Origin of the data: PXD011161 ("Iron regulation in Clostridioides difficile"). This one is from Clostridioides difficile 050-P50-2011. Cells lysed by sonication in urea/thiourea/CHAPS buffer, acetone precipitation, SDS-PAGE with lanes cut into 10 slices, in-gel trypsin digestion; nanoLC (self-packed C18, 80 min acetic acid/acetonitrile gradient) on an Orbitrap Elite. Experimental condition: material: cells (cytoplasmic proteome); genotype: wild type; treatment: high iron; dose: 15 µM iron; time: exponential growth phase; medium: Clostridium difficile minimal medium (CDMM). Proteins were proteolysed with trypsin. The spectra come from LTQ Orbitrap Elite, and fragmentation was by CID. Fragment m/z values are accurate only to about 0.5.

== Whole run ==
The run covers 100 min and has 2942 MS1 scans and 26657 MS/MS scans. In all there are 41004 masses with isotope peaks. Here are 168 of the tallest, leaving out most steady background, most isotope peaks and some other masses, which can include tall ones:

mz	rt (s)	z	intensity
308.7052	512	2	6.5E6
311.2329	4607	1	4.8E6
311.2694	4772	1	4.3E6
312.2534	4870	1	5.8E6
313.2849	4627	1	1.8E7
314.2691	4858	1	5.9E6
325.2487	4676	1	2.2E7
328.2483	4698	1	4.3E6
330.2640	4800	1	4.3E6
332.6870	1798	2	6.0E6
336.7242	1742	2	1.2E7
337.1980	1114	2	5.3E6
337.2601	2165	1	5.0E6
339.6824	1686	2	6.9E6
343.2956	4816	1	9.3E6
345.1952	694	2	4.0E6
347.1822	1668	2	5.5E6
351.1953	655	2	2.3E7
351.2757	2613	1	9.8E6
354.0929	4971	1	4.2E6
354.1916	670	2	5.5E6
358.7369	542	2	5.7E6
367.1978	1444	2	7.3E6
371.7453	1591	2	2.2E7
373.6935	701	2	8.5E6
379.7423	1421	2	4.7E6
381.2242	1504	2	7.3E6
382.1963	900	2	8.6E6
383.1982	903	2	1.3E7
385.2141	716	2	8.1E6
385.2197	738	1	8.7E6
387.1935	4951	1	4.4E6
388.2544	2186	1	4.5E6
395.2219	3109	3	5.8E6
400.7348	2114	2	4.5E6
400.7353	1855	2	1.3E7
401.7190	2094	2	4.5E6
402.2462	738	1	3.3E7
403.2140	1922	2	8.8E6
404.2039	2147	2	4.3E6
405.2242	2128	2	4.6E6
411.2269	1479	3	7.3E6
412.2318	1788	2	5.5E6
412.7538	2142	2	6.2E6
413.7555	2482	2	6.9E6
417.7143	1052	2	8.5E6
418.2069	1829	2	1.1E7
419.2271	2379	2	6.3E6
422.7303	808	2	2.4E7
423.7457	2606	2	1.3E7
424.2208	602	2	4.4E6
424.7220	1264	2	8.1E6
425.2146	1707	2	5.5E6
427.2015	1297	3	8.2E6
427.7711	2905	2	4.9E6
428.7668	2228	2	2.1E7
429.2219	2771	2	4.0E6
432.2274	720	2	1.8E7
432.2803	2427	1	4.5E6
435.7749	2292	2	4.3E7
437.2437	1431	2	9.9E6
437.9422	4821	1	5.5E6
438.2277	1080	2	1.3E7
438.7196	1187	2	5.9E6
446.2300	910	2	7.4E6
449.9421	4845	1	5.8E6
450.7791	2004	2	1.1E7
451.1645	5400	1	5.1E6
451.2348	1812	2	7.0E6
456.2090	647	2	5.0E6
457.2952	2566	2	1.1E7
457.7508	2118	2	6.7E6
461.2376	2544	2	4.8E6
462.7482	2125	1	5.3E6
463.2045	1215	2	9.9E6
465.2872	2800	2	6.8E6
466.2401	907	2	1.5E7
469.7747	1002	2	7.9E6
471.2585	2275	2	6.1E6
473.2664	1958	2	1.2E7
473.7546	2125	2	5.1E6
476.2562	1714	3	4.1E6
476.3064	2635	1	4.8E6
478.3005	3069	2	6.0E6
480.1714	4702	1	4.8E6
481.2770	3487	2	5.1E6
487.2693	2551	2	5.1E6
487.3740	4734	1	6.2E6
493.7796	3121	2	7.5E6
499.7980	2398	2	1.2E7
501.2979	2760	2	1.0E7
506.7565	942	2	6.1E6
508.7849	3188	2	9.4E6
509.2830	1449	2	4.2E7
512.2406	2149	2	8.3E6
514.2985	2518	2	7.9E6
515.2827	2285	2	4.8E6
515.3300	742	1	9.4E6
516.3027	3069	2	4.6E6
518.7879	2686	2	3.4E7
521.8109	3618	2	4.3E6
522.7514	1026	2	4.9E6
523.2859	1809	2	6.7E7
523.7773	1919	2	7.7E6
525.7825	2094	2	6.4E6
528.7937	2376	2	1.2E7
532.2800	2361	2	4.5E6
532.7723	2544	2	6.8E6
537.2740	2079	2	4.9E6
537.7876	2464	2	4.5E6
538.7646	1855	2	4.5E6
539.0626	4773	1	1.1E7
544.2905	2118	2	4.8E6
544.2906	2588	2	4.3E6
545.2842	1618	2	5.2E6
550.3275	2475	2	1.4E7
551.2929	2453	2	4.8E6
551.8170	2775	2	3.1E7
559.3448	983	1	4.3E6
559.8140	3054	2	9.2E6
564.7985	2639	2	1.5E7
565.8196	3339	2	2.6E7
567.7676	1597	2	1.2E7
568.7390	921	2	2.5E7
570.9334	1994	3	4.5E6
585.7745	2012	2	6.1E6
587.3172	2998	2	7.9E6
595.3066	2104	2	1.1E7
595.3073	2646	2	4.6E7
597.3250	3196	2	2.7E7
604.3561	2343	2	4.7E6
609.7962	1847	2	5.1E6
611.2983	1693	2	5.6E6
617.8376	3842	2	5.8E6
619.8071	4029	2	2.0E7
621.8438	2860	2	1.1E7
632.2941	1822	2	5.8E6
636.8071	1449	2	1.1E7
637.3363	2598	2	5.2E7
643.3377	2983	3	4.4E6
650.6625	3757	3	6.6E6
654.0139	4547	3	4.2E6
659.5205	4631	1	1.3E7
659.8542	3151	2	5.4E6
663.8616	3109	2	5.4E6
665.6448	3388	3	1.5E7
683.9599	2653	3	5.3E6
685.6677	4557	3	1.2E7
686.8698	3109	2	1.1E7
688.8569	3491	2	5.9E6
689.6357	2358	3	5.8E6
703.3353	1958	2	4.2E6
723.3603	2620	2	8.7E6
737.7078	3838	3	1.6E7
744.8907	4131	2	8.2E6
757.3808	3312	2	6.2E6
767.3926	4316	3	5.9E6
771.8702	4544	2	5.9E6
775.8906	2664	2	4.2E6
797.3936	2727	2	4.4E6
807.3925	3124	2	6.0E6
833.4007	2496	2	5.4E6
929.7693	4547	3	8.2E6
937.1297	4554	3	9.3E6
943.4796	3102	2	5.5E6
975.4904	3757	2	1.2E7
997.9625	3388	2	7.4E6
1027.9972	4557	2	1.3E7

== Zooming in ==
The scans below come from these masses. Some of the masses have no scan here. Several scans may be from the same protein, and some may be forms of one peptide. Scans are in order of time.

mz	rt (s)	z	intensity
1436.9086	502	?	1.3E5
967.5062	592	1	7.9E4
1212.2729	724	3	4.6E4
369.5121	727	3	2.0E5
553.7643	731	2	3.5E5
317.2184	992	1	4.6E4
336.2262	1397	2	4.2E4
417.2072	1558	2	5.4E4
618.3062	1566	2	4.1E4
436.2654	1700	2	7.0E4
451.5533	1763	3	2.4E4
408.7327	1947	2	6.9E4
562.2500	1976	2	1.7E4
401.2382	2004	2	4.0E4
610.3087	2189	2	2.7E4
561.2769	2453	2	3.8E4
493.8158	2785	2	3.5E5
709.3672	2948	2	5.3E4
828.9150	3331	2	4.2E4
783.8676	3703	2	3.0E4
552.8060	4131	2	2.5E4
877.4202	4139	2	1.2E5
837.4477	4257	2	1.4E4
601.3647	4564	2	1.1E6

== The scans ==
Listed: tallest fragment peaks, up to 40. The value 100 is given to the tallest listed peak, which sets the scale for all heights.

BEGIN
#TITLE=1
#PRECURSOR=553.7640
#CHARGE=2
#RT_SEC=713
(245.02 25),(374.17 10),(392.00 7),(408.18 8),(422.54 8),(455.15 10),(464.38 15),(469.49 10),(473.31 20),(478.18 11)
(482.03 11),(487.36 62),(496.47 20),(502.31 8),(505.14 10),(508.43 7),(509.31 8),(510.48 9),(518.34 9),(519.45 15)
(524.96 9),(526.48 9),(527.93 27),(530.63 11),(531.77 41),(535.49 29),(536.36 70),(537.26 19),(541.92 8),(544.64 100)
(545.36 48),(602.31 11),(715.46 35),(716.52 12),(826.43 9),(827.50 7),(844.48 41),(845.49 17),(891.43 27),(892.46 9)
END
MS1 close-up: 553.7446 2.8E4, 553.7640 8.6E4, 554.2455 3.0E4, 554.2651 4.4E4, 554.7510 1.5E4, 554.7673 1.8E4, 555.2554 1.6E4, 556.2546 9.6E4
Peak assignments: 392.00: y3 +EED, 505.14: y4 +I, 891.43: y7 +KEE, 510.48: y8²⁺ +K, 473.31: b4, 602.31: b5 +E, 715.46: b6 +I, 844.48: b7 +E, 487.36: b8²⁺ +E, 374.17: y3-H2O, 826.43: b7-H2O, 544.64: parent-H2O²⁺, 716.52: b6 iso1, 845.49: b7 iso1, 892.46: y7 iso1
Likeliest peptide: SKKEEIEED
Posterior probability: 0.99
From: Preprotein translocase, yajc subunit (CD630_28010, Q183N6)

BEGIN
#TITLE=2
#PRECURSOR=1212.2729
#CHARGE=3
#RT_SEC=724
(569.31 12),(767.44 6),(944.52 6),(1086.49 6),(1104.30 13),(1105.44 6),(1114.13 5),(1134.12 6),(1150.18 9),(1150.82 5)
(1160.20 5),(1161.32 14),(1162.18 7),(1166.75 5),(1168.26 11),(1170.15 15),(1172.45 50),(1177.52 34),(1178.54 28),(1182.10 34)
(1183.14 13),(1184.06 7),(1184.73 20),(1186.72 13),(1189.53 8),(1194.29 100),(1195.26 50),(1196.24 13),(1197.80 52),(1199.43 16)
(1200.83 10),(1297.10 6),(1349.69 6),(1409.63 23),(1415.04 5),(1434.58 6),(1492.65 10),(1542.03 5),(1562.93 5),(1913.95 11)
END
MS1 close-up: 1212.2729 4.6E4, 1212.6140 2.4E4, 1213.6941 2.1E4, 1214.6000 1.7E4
Peak assignments: none
Likeliest peptide: no peptide assigned

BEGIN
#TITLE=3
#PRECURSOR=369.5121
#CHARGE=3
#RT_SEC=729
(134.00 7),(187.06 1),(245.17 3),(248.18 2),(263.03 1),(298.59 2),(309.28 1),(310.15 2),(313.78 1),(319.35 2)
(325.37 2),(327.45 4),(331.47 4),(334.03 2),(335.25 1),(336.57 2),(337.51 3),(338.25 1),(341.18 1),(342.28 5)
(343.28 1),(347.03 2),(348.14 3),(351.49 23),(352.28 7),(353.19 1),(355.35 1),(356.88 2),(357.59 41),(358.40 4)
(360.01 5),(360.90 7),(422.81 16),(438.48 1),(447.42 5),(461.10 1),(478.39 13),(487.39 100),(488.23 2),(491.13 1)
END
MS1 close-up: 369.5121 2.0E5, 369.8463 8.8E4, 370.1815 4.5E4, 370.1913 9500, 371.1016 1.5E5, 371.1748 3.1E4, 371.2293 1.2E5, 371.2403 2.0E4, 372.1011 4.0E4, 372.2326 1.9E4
Peak assignments: 134.00: y1 +D, 422.81: b7²⁺, 487.39: b8²⁺ +E, 245.17: y2-H2O, 478.39: b8-H2O²⁺
Likeliest peptide: SKKEEIEED
Posterior probability: 0.85
From: Preprotein translocase, yajc subunit (CD630_28010, Q183N6)

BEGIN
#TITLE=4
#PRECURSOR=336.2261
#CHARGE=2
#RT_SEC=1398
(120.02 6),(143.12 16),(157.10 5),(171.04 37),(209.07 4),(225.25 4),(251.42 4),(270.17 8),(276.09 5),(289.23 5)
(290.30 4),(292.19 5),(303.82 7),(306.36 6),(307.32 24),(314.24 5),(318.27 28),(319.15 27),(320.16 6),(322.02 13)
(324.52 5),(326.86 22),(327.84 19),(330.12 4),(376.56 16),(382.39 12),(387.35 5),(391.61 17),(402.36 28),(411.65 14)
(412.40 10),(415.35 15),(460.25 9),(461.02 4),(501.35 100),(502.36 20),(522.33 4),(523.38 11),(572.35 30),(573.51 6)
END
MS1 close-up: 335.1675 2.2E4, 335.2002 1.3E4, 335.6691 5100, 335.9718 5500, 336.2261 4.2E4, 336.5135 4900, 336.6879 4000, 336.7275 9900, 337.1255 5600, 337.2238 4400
Peak assignments: 289.23: y3 +AAK, 402.36: y4 +L, 501.35: y5 +V, 572.35: y6 +A, 171.04: b2 +VA, 270.17: b3 +V, 143.12: a2, 502.36: y5 iso1, 573.51: y6 iso1
Likeliest peptide: VAVLAAK
Posterior probability: 0.60
From: Methionine synthase (metH_3, A0AB74R7P9), if the peptide is right

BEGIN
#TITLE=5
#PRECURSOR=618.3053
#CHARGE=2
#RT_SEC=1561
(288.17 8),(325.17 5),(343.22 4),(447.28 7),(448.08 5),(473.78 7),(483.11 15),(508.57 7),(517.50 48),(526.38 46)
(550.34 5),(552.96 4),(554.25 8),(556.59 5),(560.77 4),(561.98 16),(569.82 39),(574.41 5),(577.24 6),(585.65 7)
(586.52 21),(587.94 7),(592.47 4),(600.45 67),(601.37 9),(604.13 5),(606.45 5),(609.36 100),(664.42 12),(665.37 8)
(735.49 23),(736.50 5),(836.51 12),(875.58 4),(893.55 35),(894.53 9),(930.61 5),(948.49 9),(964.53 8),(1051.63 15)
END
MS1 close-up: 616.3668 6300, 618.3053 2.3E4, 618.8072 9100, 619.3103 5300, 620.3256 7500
Peak assignments: 288.17: y2 +LR, 550.34: y4 +M[+15.9949]D, 664.42: y5 +N, 735.49: y6 +A, 836.51: y7 +T, 893.55: y8 +G, 447.28: y8²⁺, 964.53: y9 +A, 483.11: y9²⁺, 1051.63: y10 +S, 526.38: y10²⁺, 561.98: y11²⁺ +A, 343.22: b4, 948.49: b10, 875.58: y8-H2O, 473.78: y9-H2O²⁺, 517.50: y10-H2O²⁺, 325.17: b4-H2O, 930.61: b10-H2O, 609.36: parent-H2O²⁺, 736.50: y6 iso1, 894.53: y8 iso1
Likeliest peptide: IASAGTANM[+15.9949]DLR
Posterior probability: 0.99
From: Cardiolipin synthase (cls_2, A0AAX3H4M6)

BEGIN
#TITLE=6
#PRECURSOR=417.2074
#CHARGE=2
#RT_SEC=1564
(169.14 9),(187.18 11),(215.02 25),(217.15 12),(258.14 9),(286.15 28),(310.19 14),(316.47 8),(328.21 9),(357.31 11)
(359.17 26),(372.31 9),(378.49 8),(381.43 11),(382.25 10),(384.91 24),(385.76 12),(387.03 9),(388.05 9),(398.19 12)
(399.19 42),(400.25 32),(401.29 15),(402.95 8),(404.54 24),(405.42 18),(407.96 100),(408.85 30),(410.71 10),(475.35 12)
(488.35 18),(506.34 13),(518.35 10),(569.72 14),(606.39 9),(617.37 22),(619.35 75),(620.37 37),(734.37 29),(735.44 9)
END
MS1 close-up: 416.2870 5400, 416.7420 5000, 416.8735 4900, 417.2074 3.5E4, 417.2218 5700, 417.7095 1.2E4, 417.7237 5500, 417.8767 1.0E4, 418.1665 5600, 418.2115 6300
Peak assignments: 359.17: y3 +PDK, 506.34: y4 +M[+15.9949], 619.35: y5 +L, 734.37: y6 +D, 215.02: b2 +VD, 328.21: b3 +L, 475.35: b4 +M[+15.9949], 187.18: a2, 310.19: b3-H2O or y5²⁺, 407.96: parent-H2O²⁺, 620.37: y5 iso1, 735.44: y6 iso1
Likeliest peptide: VDLM[+15.9949]PDK
Posterior probability: 0.98
From: glutamine synthetase (glnA, Q18BL0)

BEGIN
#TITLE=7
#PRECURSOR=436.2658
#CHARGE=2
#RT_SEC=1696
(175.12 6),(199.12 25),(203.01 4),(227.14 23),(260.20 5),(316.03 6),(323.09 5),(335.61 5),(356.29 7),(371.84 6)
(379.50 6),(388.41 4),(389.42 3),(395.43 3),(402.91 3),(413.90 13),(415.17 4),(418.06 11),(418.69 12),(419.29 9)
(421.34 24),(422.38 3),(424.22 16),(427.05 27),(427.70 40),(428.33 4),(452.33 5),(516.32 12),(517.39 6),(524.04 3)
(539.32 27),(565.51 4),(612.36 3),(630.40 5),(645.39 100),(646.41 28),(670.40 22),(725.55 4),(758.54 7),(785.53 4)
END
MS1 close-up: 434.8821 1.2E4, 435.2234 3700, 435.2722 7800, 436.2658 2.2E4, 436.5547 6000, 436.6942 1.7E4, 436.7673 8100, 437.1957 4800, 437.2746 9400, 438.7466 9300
Peak assignments: 388.41: y3 +IQK, 516.32: y5 +AG, 645.39: y6 +E, 758.54: y7 +I, 227.14: b2 +II, 356.29: b3 +E, 725.55: b7, 428.33: y4-NH3, 199.12: a2, 427.70: parent-H2O²⁺, 646.41: y6 iso1
Likeliest peptide: IIEAGIQK
Posterior probability: 0.95
From: glutamine synthetase (glnA, Q18BL0)

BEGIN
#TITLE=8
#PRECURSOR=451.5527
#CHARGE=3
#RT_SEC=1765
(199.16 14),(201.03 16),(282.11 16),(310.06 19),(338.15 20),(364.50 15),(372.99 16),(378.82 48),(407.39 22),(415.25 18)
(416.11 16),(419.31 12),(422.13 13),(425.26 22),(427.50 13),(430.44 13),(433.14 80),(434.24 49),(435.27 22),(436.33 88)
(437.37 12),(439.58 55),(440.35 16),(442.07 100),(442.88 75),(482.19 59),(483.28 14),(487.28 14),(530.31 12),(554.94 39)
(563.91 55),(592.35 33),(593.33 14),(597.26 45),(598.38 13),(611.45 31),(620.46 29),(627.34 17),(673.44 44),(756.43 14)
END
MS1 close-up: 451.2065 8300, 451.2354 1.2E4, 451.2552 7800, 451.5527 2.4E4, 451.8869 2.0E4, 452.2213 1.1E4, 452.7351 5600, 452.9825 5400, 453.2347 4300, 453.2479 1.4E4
Peak assignments: 338.15: y2 +YR, 425.26: y3 +S, 482.19: y4 +G, 597.26: y5 +D, 563.91: y9²⁺, 620.46: y10²⁺ +L, 627.34: b5, 756.43: b6 +E, 378.82: b6²⁺, 436.33: b7²⁺ +D, 419.31: y7-H2O²⁺, 199.16: a2, 483.28: y4 iso1, 598.38: y5 iso1
Likeliest peptide: LLRDEEDGSYR
Posterior probability: 0.99
From: Cardiolipin synthase (cls_2, A0AAX3H4M6)

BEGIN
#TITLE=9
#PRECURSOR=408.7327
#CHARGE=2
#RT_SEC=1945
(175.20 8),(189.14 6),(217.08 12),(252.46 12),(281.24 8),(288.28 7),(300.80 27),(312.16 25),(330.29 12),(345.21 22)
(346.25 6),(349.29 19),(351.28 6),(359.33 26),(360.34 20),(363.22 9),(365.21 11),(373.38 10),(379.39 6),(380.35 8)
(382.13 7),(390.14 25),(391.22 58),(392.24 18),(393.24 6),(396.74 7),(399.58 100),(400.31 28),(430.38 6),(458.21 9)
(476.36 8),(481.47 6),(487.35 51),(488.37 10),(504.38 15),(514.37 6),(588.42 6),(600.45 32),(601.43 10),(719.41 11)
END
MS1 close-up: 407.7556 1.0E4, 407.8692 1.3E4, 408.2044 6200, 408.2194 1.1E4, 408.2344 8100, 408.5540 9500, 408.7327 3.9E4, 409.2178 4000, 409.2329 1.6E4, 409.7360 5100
Peak assignments: 175.20: y1 +R, 288.28: y2 +L, 359.33: y3 +A, 487.35: y4 +Q, 600.45: y5 +I, 300.80: y5²⁺, 351.28: y6²⁺ +T, 217.08: b2 +DT, 330.29: b3 +I, 458.21: b4 +Q, 312.16: b3-H2O, 189.14: a2, 399.58: parent-H2O²⁺, 488.37: y4 iso1, 601.43: y5 iso1
Likeliest peptide: DTIQALR
Posterior probability: 0.99
From: Methionine synthase (metH_3, A0AB74R7P9)

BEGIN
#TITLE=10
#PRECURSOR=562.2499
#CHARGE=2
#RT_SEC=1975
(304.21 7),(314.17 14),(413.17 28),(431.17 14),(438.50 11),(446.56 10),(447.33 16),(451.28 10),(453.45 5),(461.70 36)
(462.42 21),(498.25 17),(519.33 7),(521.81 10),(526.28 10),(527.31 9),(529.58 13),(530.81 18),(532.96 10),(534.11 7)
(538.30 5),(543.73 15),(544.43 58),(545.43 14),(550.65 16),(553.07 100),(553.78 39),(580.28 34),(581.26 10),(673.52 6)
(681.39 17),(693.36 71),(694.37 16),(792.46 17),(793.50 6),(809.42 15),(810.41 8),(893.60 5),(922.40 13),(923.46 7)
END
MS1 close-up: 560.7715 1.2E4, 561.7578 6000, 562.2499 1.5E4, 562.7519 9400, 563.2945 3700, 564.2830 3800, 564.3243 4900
Peak assignments: 451.28: y3 +M[+15.9949]ER, 580.28: y4 +E, 693.36: y5 +L, 792.46: y6 +V, 893.60: y7 +T, 447.33: y7²⁺, 431.17: b4, 544.43: b5 +L, 673.52: b6 +E, 314.17: b3-H2O, 413.17: b4-H2O, 526.28: b5-H2O, 553.07: parent-H2O²⁺, 545.43: b5 iso1, 581.26: y4 iso1, 694.37: y5 iso1, 793.50: y6 iso1
Likeliest peptide: DDTVLEM[+15.9949]ER
Posterior probability: 0.99
From: LacI family transcriptional regulator (ccpA_1, A0AAX3GWA4)

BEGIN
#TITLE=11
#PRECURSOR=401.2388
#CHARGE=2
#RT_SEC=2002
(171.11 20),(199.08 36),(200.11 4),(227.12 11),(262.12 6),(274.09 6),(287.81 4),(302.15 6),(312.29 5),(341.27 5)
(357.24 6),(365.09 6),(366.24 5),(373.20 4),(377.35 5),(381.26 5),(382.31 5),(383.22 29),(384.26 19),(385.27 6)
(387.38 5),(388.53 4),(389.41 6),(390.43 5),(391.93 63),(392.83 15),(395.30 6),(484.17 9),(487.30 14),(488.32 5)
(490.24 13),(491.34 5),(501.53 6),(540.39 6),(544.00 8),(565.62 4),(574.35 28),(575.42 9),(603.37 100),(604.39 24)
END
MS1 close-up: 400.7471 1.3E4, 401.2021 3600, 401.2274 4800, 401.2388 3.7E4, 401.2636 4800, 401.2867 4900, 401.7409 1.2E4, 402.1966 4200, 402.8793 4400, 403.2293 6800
Peak assignments: 262.12: y2 +DK, 490.24: y4 +ID, 603.37: y5 +I, 302.15: y5²⁺, 199.08: b2 +VV, 312.29: b3 +I, 540.39: b5 +ID, 171.11: a2, 391.93: parent-H2O²⁺, 491.34: y4 iso1, 604.39: y5 iso1
Likeliest peptide: VVIIDDK
Posterior probability: 0.90
From: Cardiolipin synthase (cls_2, A0AAX3H4M6)

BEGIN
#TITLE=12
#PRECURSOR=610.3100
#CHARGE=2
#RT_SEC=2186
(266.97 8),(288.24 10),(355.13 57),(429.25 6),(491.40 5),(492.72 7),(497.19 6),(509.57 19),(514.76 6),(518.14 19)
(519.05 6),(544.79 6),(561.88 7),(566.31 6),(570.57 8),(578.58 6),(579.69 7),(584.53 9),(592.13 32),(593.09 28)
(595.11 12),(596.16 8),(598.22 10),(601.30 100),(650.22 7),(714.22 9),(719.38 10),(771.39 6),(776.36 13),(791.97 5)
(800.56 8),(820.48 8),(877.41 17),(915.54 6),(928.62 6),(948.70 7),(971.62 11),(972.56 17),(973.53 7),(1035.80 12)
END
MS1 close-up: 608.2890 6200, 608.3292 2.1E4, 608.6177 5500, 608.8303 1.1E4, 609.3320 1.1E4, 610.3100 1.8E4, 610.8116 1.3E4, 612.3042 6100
Relative to scan 5, the neutral mass is about 15.99 Da lighter. The peaks in common include that scan's y2. Moved by the same mass: that scan's y6 to 719.38, y7 to 820.48, y8 to 877.41.
Peak assignments: 288.24: y2 +LR, 719.38: y6, 820.48: y7 +T, 877.41: y8 +G, 544.79: y11-H2O²⁺, 915.54: b10-NH3, 601.30: parent-H2O²⁺
Likeliest peptide: IASAGTANMDLR
Posterior probability: 0.99
From: Cardiolipin synthase (cls_2, A0AAX3H4M6)

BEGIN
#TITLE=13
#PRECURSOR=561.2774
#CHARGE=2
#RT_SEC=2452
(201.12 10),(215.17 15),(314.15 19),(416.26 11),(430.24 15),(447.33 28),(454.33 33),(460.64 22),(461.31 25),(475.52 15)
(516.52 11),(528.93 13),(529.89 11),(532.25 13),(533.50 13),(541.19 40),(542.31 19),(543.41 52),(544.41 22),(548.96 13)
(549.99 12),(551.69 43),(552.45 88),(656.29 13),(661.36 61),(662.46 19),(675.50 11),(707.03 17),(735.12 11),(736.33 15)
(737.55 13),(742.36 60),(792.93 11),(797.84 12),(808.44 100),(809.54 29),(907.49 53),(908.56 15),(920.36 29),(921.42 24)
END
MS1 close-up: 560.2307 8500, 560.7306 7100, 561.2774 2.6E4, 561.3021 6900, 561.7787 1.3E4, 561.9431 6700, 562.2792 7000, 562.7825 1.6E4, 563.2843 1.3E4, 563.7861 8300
Peak assignments: 447.33: y4, 661.36: y6 +VD, 808.44: y7 +F, 907.49: y8 +V, 454.33: y8²⁺, 215.17: b2 +VD, 314.15: b3 +V, 461.31: b4 +F, 675.50: b6 +VD, 430.24: y4-NH3, 552.45: parent-H2O²⁺, 662.46: y6 iso1, 809.54: y7 iso1, 908.56: y8 iso1
Likeliest peptide: VDVFVDGNEK
Posterior probability: 0.90
From: Cardiolipin synthase (cls_2, A0AAX3H4M6)

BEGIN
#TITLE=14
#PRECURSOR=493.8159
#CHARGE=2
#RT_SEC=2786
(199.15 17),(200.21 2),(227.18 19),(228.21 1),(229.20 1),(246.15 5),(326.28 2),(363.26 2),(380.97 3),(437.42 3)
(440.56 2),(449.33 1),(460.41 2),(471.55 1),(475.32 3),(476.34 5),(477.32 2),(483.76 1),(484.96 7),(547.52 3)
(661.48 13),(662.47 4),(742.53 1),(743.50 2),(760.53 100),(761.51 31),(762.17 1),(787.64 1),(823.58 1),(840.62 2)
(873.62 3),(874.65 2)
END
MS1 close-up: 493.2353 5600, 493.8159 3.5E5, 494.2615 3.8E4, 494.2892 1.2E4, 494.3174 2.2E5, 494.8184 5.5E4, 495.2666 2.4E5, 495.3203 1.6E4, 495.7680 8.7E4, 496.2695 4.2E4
Peak assignments: 547.52: y5, 661.48: y6 +N, 760.53: y7 +V, 380.97: y7²⁺, 873.62: y8 +I, 437.42: y8²⁺, 227.18: b2 +II, 326.28: b3 +V, 840.62: b8, 743.50: y7-NH3, 199.15: a2, 484.96: parent-H2O²⁺, 662.47: y6 iso1, 761.51: y7 iso1, 874.65: y8 iso1
Likeliest peptide: IIVNSSLIK
Posterior probability: 0.99
From: 2-oxoacid:acceptor oxidoreductase family protein (porC_3, A0A031WCI5)

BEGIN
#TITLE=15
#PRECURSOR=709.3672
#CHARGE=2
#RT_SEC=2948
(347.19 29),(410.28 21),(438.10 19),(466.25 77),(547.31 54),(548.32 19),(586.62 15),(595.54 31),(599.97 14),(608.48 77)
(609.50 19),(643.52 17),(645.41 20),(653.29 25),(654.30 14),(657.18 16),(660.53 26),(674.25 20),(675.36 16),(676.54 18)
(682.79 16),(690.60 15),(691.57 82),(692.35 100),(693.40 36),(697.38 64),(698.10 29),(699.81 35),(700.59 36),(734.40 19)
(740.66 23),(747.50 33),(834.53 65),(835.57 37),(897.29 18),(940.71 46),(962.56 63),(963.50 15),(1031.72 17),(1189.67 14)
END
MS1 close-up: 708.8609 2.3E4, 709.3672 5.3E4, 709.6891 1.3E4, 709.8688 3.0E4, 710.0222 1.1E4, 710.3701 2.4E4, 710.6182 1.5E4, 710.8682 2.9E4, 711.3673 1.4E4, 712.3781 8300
Peak assignments: 347.19: y3 +DGR, 547.31: y5 +SI, 660.53: y6 +I, 747.50: y7 +S, 834.53: y8 +S, 962.56: y9 +Q, 1189.67: y12 +GGI, 595.54: y12²⁺, 586.62: y12-H2O²⁺, 700.59: parent-H2O²⁺, 548.32: y5 iso1, 835.57: y8 iso1, 963.50: y9 iso1
Likeliest peptide: EVGGIQSSISIDGR
Posterior probability: 0.99
From: glutamine synthetase (glnA, Q18BL0)

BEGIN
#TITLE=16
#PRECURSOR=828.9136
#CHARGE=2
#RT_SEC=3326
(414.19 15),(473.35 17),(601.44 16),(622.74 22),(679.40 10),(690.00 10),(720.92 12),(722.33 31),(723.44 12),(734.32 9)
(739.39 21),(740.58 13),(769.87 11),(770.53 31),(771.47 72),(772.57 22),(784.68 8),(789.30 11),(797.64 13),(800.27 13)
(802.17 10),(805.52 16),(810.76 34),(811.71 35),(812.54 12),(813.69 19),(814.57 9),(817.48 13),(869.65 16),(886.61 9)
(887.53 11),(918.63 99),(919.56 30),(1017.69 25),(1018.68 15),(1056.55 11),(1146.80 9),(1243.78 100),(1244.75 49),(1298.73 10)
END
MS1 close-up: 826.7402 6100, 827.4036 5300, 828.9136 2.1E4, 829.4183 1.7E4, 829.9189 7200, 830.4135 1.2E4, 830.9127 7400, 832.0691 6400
Peak assignments: 473.35: y4, 601.44: y5 +Q, 771.47: y7 +GL, 918.63: y8 +F, 1017.69: y9 +V, 1146.80: y10 +E, 1243.78: y11 +P, 679.40: y12²⁺ +N, 414.19: b4, 739.39: b7 +PEV, 886.61: b8 +F, 1056.55: b10 +GL, 1298.73: b12 +QN, 740.58: b7 iso1, 772.57: y7 iso1, 919.56: y8 iso1, 1018.68: y9 iso1, 1244.75: y11 iso1
Likeliest peptide: LGENPEVFGLQNPDK
Posterior probability: 0.99
From: Methionine synthase (metH_3, A0AB74R7P9)

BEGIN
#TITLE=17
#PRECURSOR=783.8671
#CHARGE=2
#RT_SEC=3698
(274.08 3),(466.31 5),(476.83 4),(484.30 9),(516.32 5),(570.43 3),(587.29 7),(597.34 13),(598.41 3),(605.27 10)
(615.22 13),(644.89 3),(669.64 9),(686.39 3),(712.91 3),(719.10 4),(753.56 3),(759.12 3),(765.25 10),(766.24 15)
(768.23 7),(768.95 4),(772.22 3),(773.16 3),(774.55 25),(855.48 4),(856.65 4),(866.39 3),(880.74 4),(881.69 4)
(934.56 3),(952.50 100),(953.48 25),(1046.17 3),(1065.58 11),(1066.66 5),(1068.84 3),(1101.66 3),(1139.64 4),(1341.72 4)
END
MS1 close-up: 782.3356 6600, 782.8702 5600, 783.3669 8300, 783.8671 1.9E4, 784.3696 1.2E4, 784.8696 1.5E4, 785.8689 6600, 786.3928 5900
Peak assignments: 605.27: y5, 768.23: y6 +Y, 855.48: y7 +S, 952.50: y8 +P, 476.83: y8²⁺, 1065.58: y9 +L, 669.64: y11²⁺ +SW, 615.22: b5, 484.30: b4-H2O, 597.34: b5-H2O, 774.55: parent-H2O²⁺, 598.41: b5-H2O iso1, 953.48: y8 iso1, 1066.66: y9 iso1
Likeliest peptide: EVSWLPSYGPEM[+15.9949]R
Posterior probability: 0.99
From: 2-oxoacid:acceptor oxidoreductase family protein (porC_3, A0A031WCI5)

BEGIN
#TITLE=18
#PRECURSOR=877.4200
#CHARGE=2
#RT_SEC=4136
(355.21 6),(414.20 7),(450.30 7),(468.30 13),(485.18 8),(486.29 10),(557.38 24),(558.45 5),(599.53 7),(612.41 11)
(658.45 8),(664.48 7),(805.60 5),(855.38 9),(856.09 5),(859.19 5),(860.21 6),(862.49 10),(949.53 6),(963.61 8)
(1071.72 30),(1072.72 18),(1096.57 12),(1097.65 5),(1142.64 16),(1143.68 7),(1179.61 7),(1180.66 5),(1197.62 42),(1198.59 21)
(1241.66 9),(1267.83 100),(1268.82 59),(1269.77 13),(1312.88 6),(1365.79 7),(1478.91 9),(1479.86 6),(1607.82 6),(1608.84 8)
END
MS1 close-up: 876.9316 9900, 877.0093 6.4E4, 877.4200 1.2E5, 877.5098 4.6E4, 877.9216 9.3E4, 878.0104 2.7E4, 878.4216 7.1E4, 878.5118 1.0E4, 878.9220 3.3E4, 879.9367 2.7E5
Peak assignments: none
Likeliest peptide: no reliable match

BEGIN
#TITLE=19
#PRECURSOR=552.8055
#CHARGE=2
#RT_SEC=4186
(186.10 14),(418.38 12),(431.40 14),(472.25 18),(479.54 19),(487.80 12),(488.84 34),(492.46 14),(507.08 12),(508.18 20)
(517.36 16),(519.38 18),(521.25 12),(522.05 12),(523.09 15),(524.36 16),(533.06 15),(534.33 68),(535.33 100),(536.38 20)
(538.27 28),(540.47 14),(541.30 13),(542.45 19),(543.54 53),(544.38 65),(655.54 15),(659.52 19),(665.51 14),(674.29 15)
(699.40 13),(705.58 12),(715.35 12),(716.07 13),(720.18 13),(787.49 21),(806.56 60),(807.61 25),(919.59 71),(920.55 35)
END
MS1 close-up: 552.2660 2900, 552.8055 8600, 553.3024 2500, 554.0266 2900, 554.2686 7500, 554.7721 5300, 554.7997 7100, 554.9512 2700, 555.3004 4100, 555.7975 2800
Peak assignments: 431.40: y4, 544.38: y5 +L, 659.52: y6 +N[+0.9840], 806.56: y7 +F, 919.59: y8 +L, 524.36: y9²⁺ +Q, 186.10: b2 +GQ, 674.29: b6, 787.49: b7 +L, 418.38: a4, 543.54: parent-H2O²⁺, 807.61: y7 iso1, 920.55: y8 iso1
Likeliest peptide: GQLFN[+0.9840]LLGNK
Posterior probability: 0.99
From: Membrane protein (SAMEA1402366_01763, A0AB74R3H5)

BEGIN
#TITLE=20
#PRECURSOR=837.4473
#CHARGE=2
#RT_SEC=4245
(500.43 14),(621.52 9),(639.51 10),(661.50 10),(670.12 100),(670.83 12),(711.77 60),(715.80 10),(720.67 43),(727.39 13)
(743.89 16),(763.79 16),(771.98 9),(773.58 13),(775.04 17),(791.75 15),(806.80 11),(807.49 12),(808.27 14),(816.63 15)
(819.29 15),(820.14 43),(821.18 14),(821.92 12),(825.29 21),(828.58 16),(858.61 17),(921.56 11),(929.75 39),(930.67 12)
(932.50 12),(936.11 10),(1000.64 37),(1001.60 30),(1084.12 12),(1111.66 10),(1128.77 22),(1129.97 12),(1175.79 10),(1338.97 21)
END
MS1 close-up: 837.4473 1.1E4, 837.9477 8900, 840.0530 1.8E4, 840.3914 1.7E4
Peak assignments: 500.43: y4, 858.61: y7 +DNE, 929.75: y8 +A, 1000.64: y9 +A, 1128.77: y10 +Q, 621.52: y11²⁺ +L, 1338.97: y12 +P, 670.12: y12²⁺, 720.67: y13²⁺ +T, 816.63: b8, 1111.66: y10-NH3, 711.77: y13-H2O²⁺, 828.58: parent-H2O²⁺, 930.67: y8 iso1, 1001.60: y9 iso1, 1129.97: y10 iso1
Likeliest peptide: FSTPLQAADNELLVR
Posterior probability: 0.99
From: glutamine synthetase (glnA, Q18BL0)

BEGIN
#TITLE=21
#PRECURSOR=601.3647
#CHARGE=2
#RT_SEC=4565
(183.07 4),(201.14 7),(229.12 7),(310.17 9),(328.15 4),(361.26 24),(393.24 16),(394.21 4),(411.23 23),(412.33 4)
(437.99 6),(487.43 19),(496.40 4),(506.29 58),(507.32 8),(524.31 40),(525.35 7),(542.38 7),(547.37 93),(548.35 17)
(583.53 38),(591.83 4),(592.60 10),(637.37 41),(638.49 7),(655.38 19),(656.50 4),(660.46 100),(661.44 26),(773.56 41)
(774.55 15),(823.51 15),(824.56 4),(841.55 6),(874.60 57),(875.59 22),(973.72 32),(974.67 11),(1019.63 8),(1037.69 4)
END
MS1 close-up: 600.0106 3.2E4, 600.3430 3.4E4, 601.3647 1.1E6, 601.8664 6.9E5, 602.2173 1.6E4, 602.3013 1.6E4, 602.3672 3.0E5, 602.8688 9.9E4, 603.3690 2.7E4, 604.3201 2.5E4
Peak assignments: 361.26: y3 +TIK, 547.37: y4 +W, 660.46: y5 +L, 773.56: y6 +L, 874.60: y7 +T, 437.99: y7²⁺, 973.72: y8 +V, 487.43: y8²⁺, 229.12: b2 +EV, 328.15: b3 +V, 542.38: b5 +TL, 655.38: b6 +L, 841.55: b7 +W, 310.17: b3-H2O, 411.23: b4-H2O, 524.31: b5-H2O, 637.37: b6-H2O, 823.51: b7-H2O, 1037.69: b9-H2O, 201.14: a2, 592.60: parent-H2O²⁺, 412.33: b4-H2O iso1, 548.35: y4 iso1, 638.49: b6-H2O iso1, 656.50: b6 iso1, 661.44: y5 iso1, 774.55: y6 iso1, 824.56: b7-H2O iso1, 875.59: y7 iso1, 974.67: y8 iso1
Likeliest peptide: EVVTLLWTIK
Posterior probability: 0.99
From: Membrane protein (SAMEA1402366_01763, A0AB74R3H5)

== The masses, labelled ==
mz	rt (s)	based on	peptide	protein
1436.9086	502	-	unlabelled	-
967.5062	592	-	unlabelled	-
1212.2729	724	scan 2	unlabelled	-
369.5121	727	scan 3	SKKEEIEED	Preprotein translocase, yajc subunit (Q183N6)
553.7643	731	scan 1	SKKEEIEED	Preprotein translocase, yajc subunit (Q183N6)
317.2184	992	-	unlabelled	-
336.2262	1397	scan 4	VAVLAAK (uncertain)	Methionine synthase (A0AB74R7P9), if the peptide is right
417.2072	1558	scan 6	VDLM[+15.9949]PDK	glnA
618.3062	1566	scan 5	IASAGTANM[+15.9949]DLR	Cardiolipin synthase (A0AAX3H4M6)
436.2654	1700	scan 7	IIEAGIQK	glnA
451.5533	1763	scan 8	LLRDEEDGSYR	Cardiolipin synthase (A0AAX3H4M6)
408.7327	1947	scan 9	DTIQALR	Methionine synthase (A0AB74R7P9)
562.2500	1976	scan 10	DDTVLEM[+15.9949]ER	LacI family transcriptional regulator (A0AAX3GWA4)
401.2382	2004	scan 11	VVIIDDK	Cardiolipin synthase (A0AAX3H4M6)
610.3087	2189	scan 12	IASAGTANMDLR	Cardiolipin synthase (A0AAX3H4M6)
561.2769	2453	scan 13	VDVFVDGNEK	Cardiolipin synthase (A0AAX3H4M6)
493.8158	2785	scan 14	IIVNSSLIK	2-oxoacid:acceptor oxidoreductase family protein (A0A031WCI5)
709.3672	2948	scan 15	EVGGIQSSISIDGR	glnA
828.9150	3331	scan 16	LGENPEVFGLQNPDK	Methionine synthase (A0AB74R7P9)
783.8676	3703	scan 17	EVSWLPSYGPEM[+15.9949]R	2-oxoacid:acceptor oxidoreductase family protein (A0A031WCI5)
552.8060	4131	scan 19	GQLFN[+0.9840]LLGNK	Membrane protein (A0AB74R3H5)
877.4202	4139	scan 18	unlabelled	-
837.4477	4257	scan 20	FSTPLQAADNELLVR	glnA
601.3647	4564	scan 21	EVVTLLWTIK	Membrane protein (A0AB74R3H5)

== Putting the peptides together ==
- Scans 5, 8, 11, 12 and 13: 4 peptides of Cardiolipin synthase (cls_2, A0AAX3H4M6). These scans cover residues 104-114, 135-144 and 417-435 of its 496 residues.
- Scans 6, 7, 15 and 20: 4 peptides of glutamine synthetase (glnA, Q18BL0). These scans cover residues 84-90, 235-248, 262-276 and 542-549 of its 632 residues.
- Scans 9 and 16: 2 peptides of Methionine synthase (metH_3, A0AB74R7P9). These scans cover residues 29-43 and 744-750 of its 793 residues. Scan 4 may belong here too.
- Scans 14 and 17: 2 peptides of 2-oxoacid:acceptor oxidoreductase family protein (porC_3, A0A031WCI5). These scans cover residues 33-45 and 93-101 of its 185 residues.
- Scans 19 and 21: 2 peptides of Membrane protein (SAMEA1402366_01763, A0AB74R3H5). These scans cover residues 59-68 and 117-126 of its 193 residues.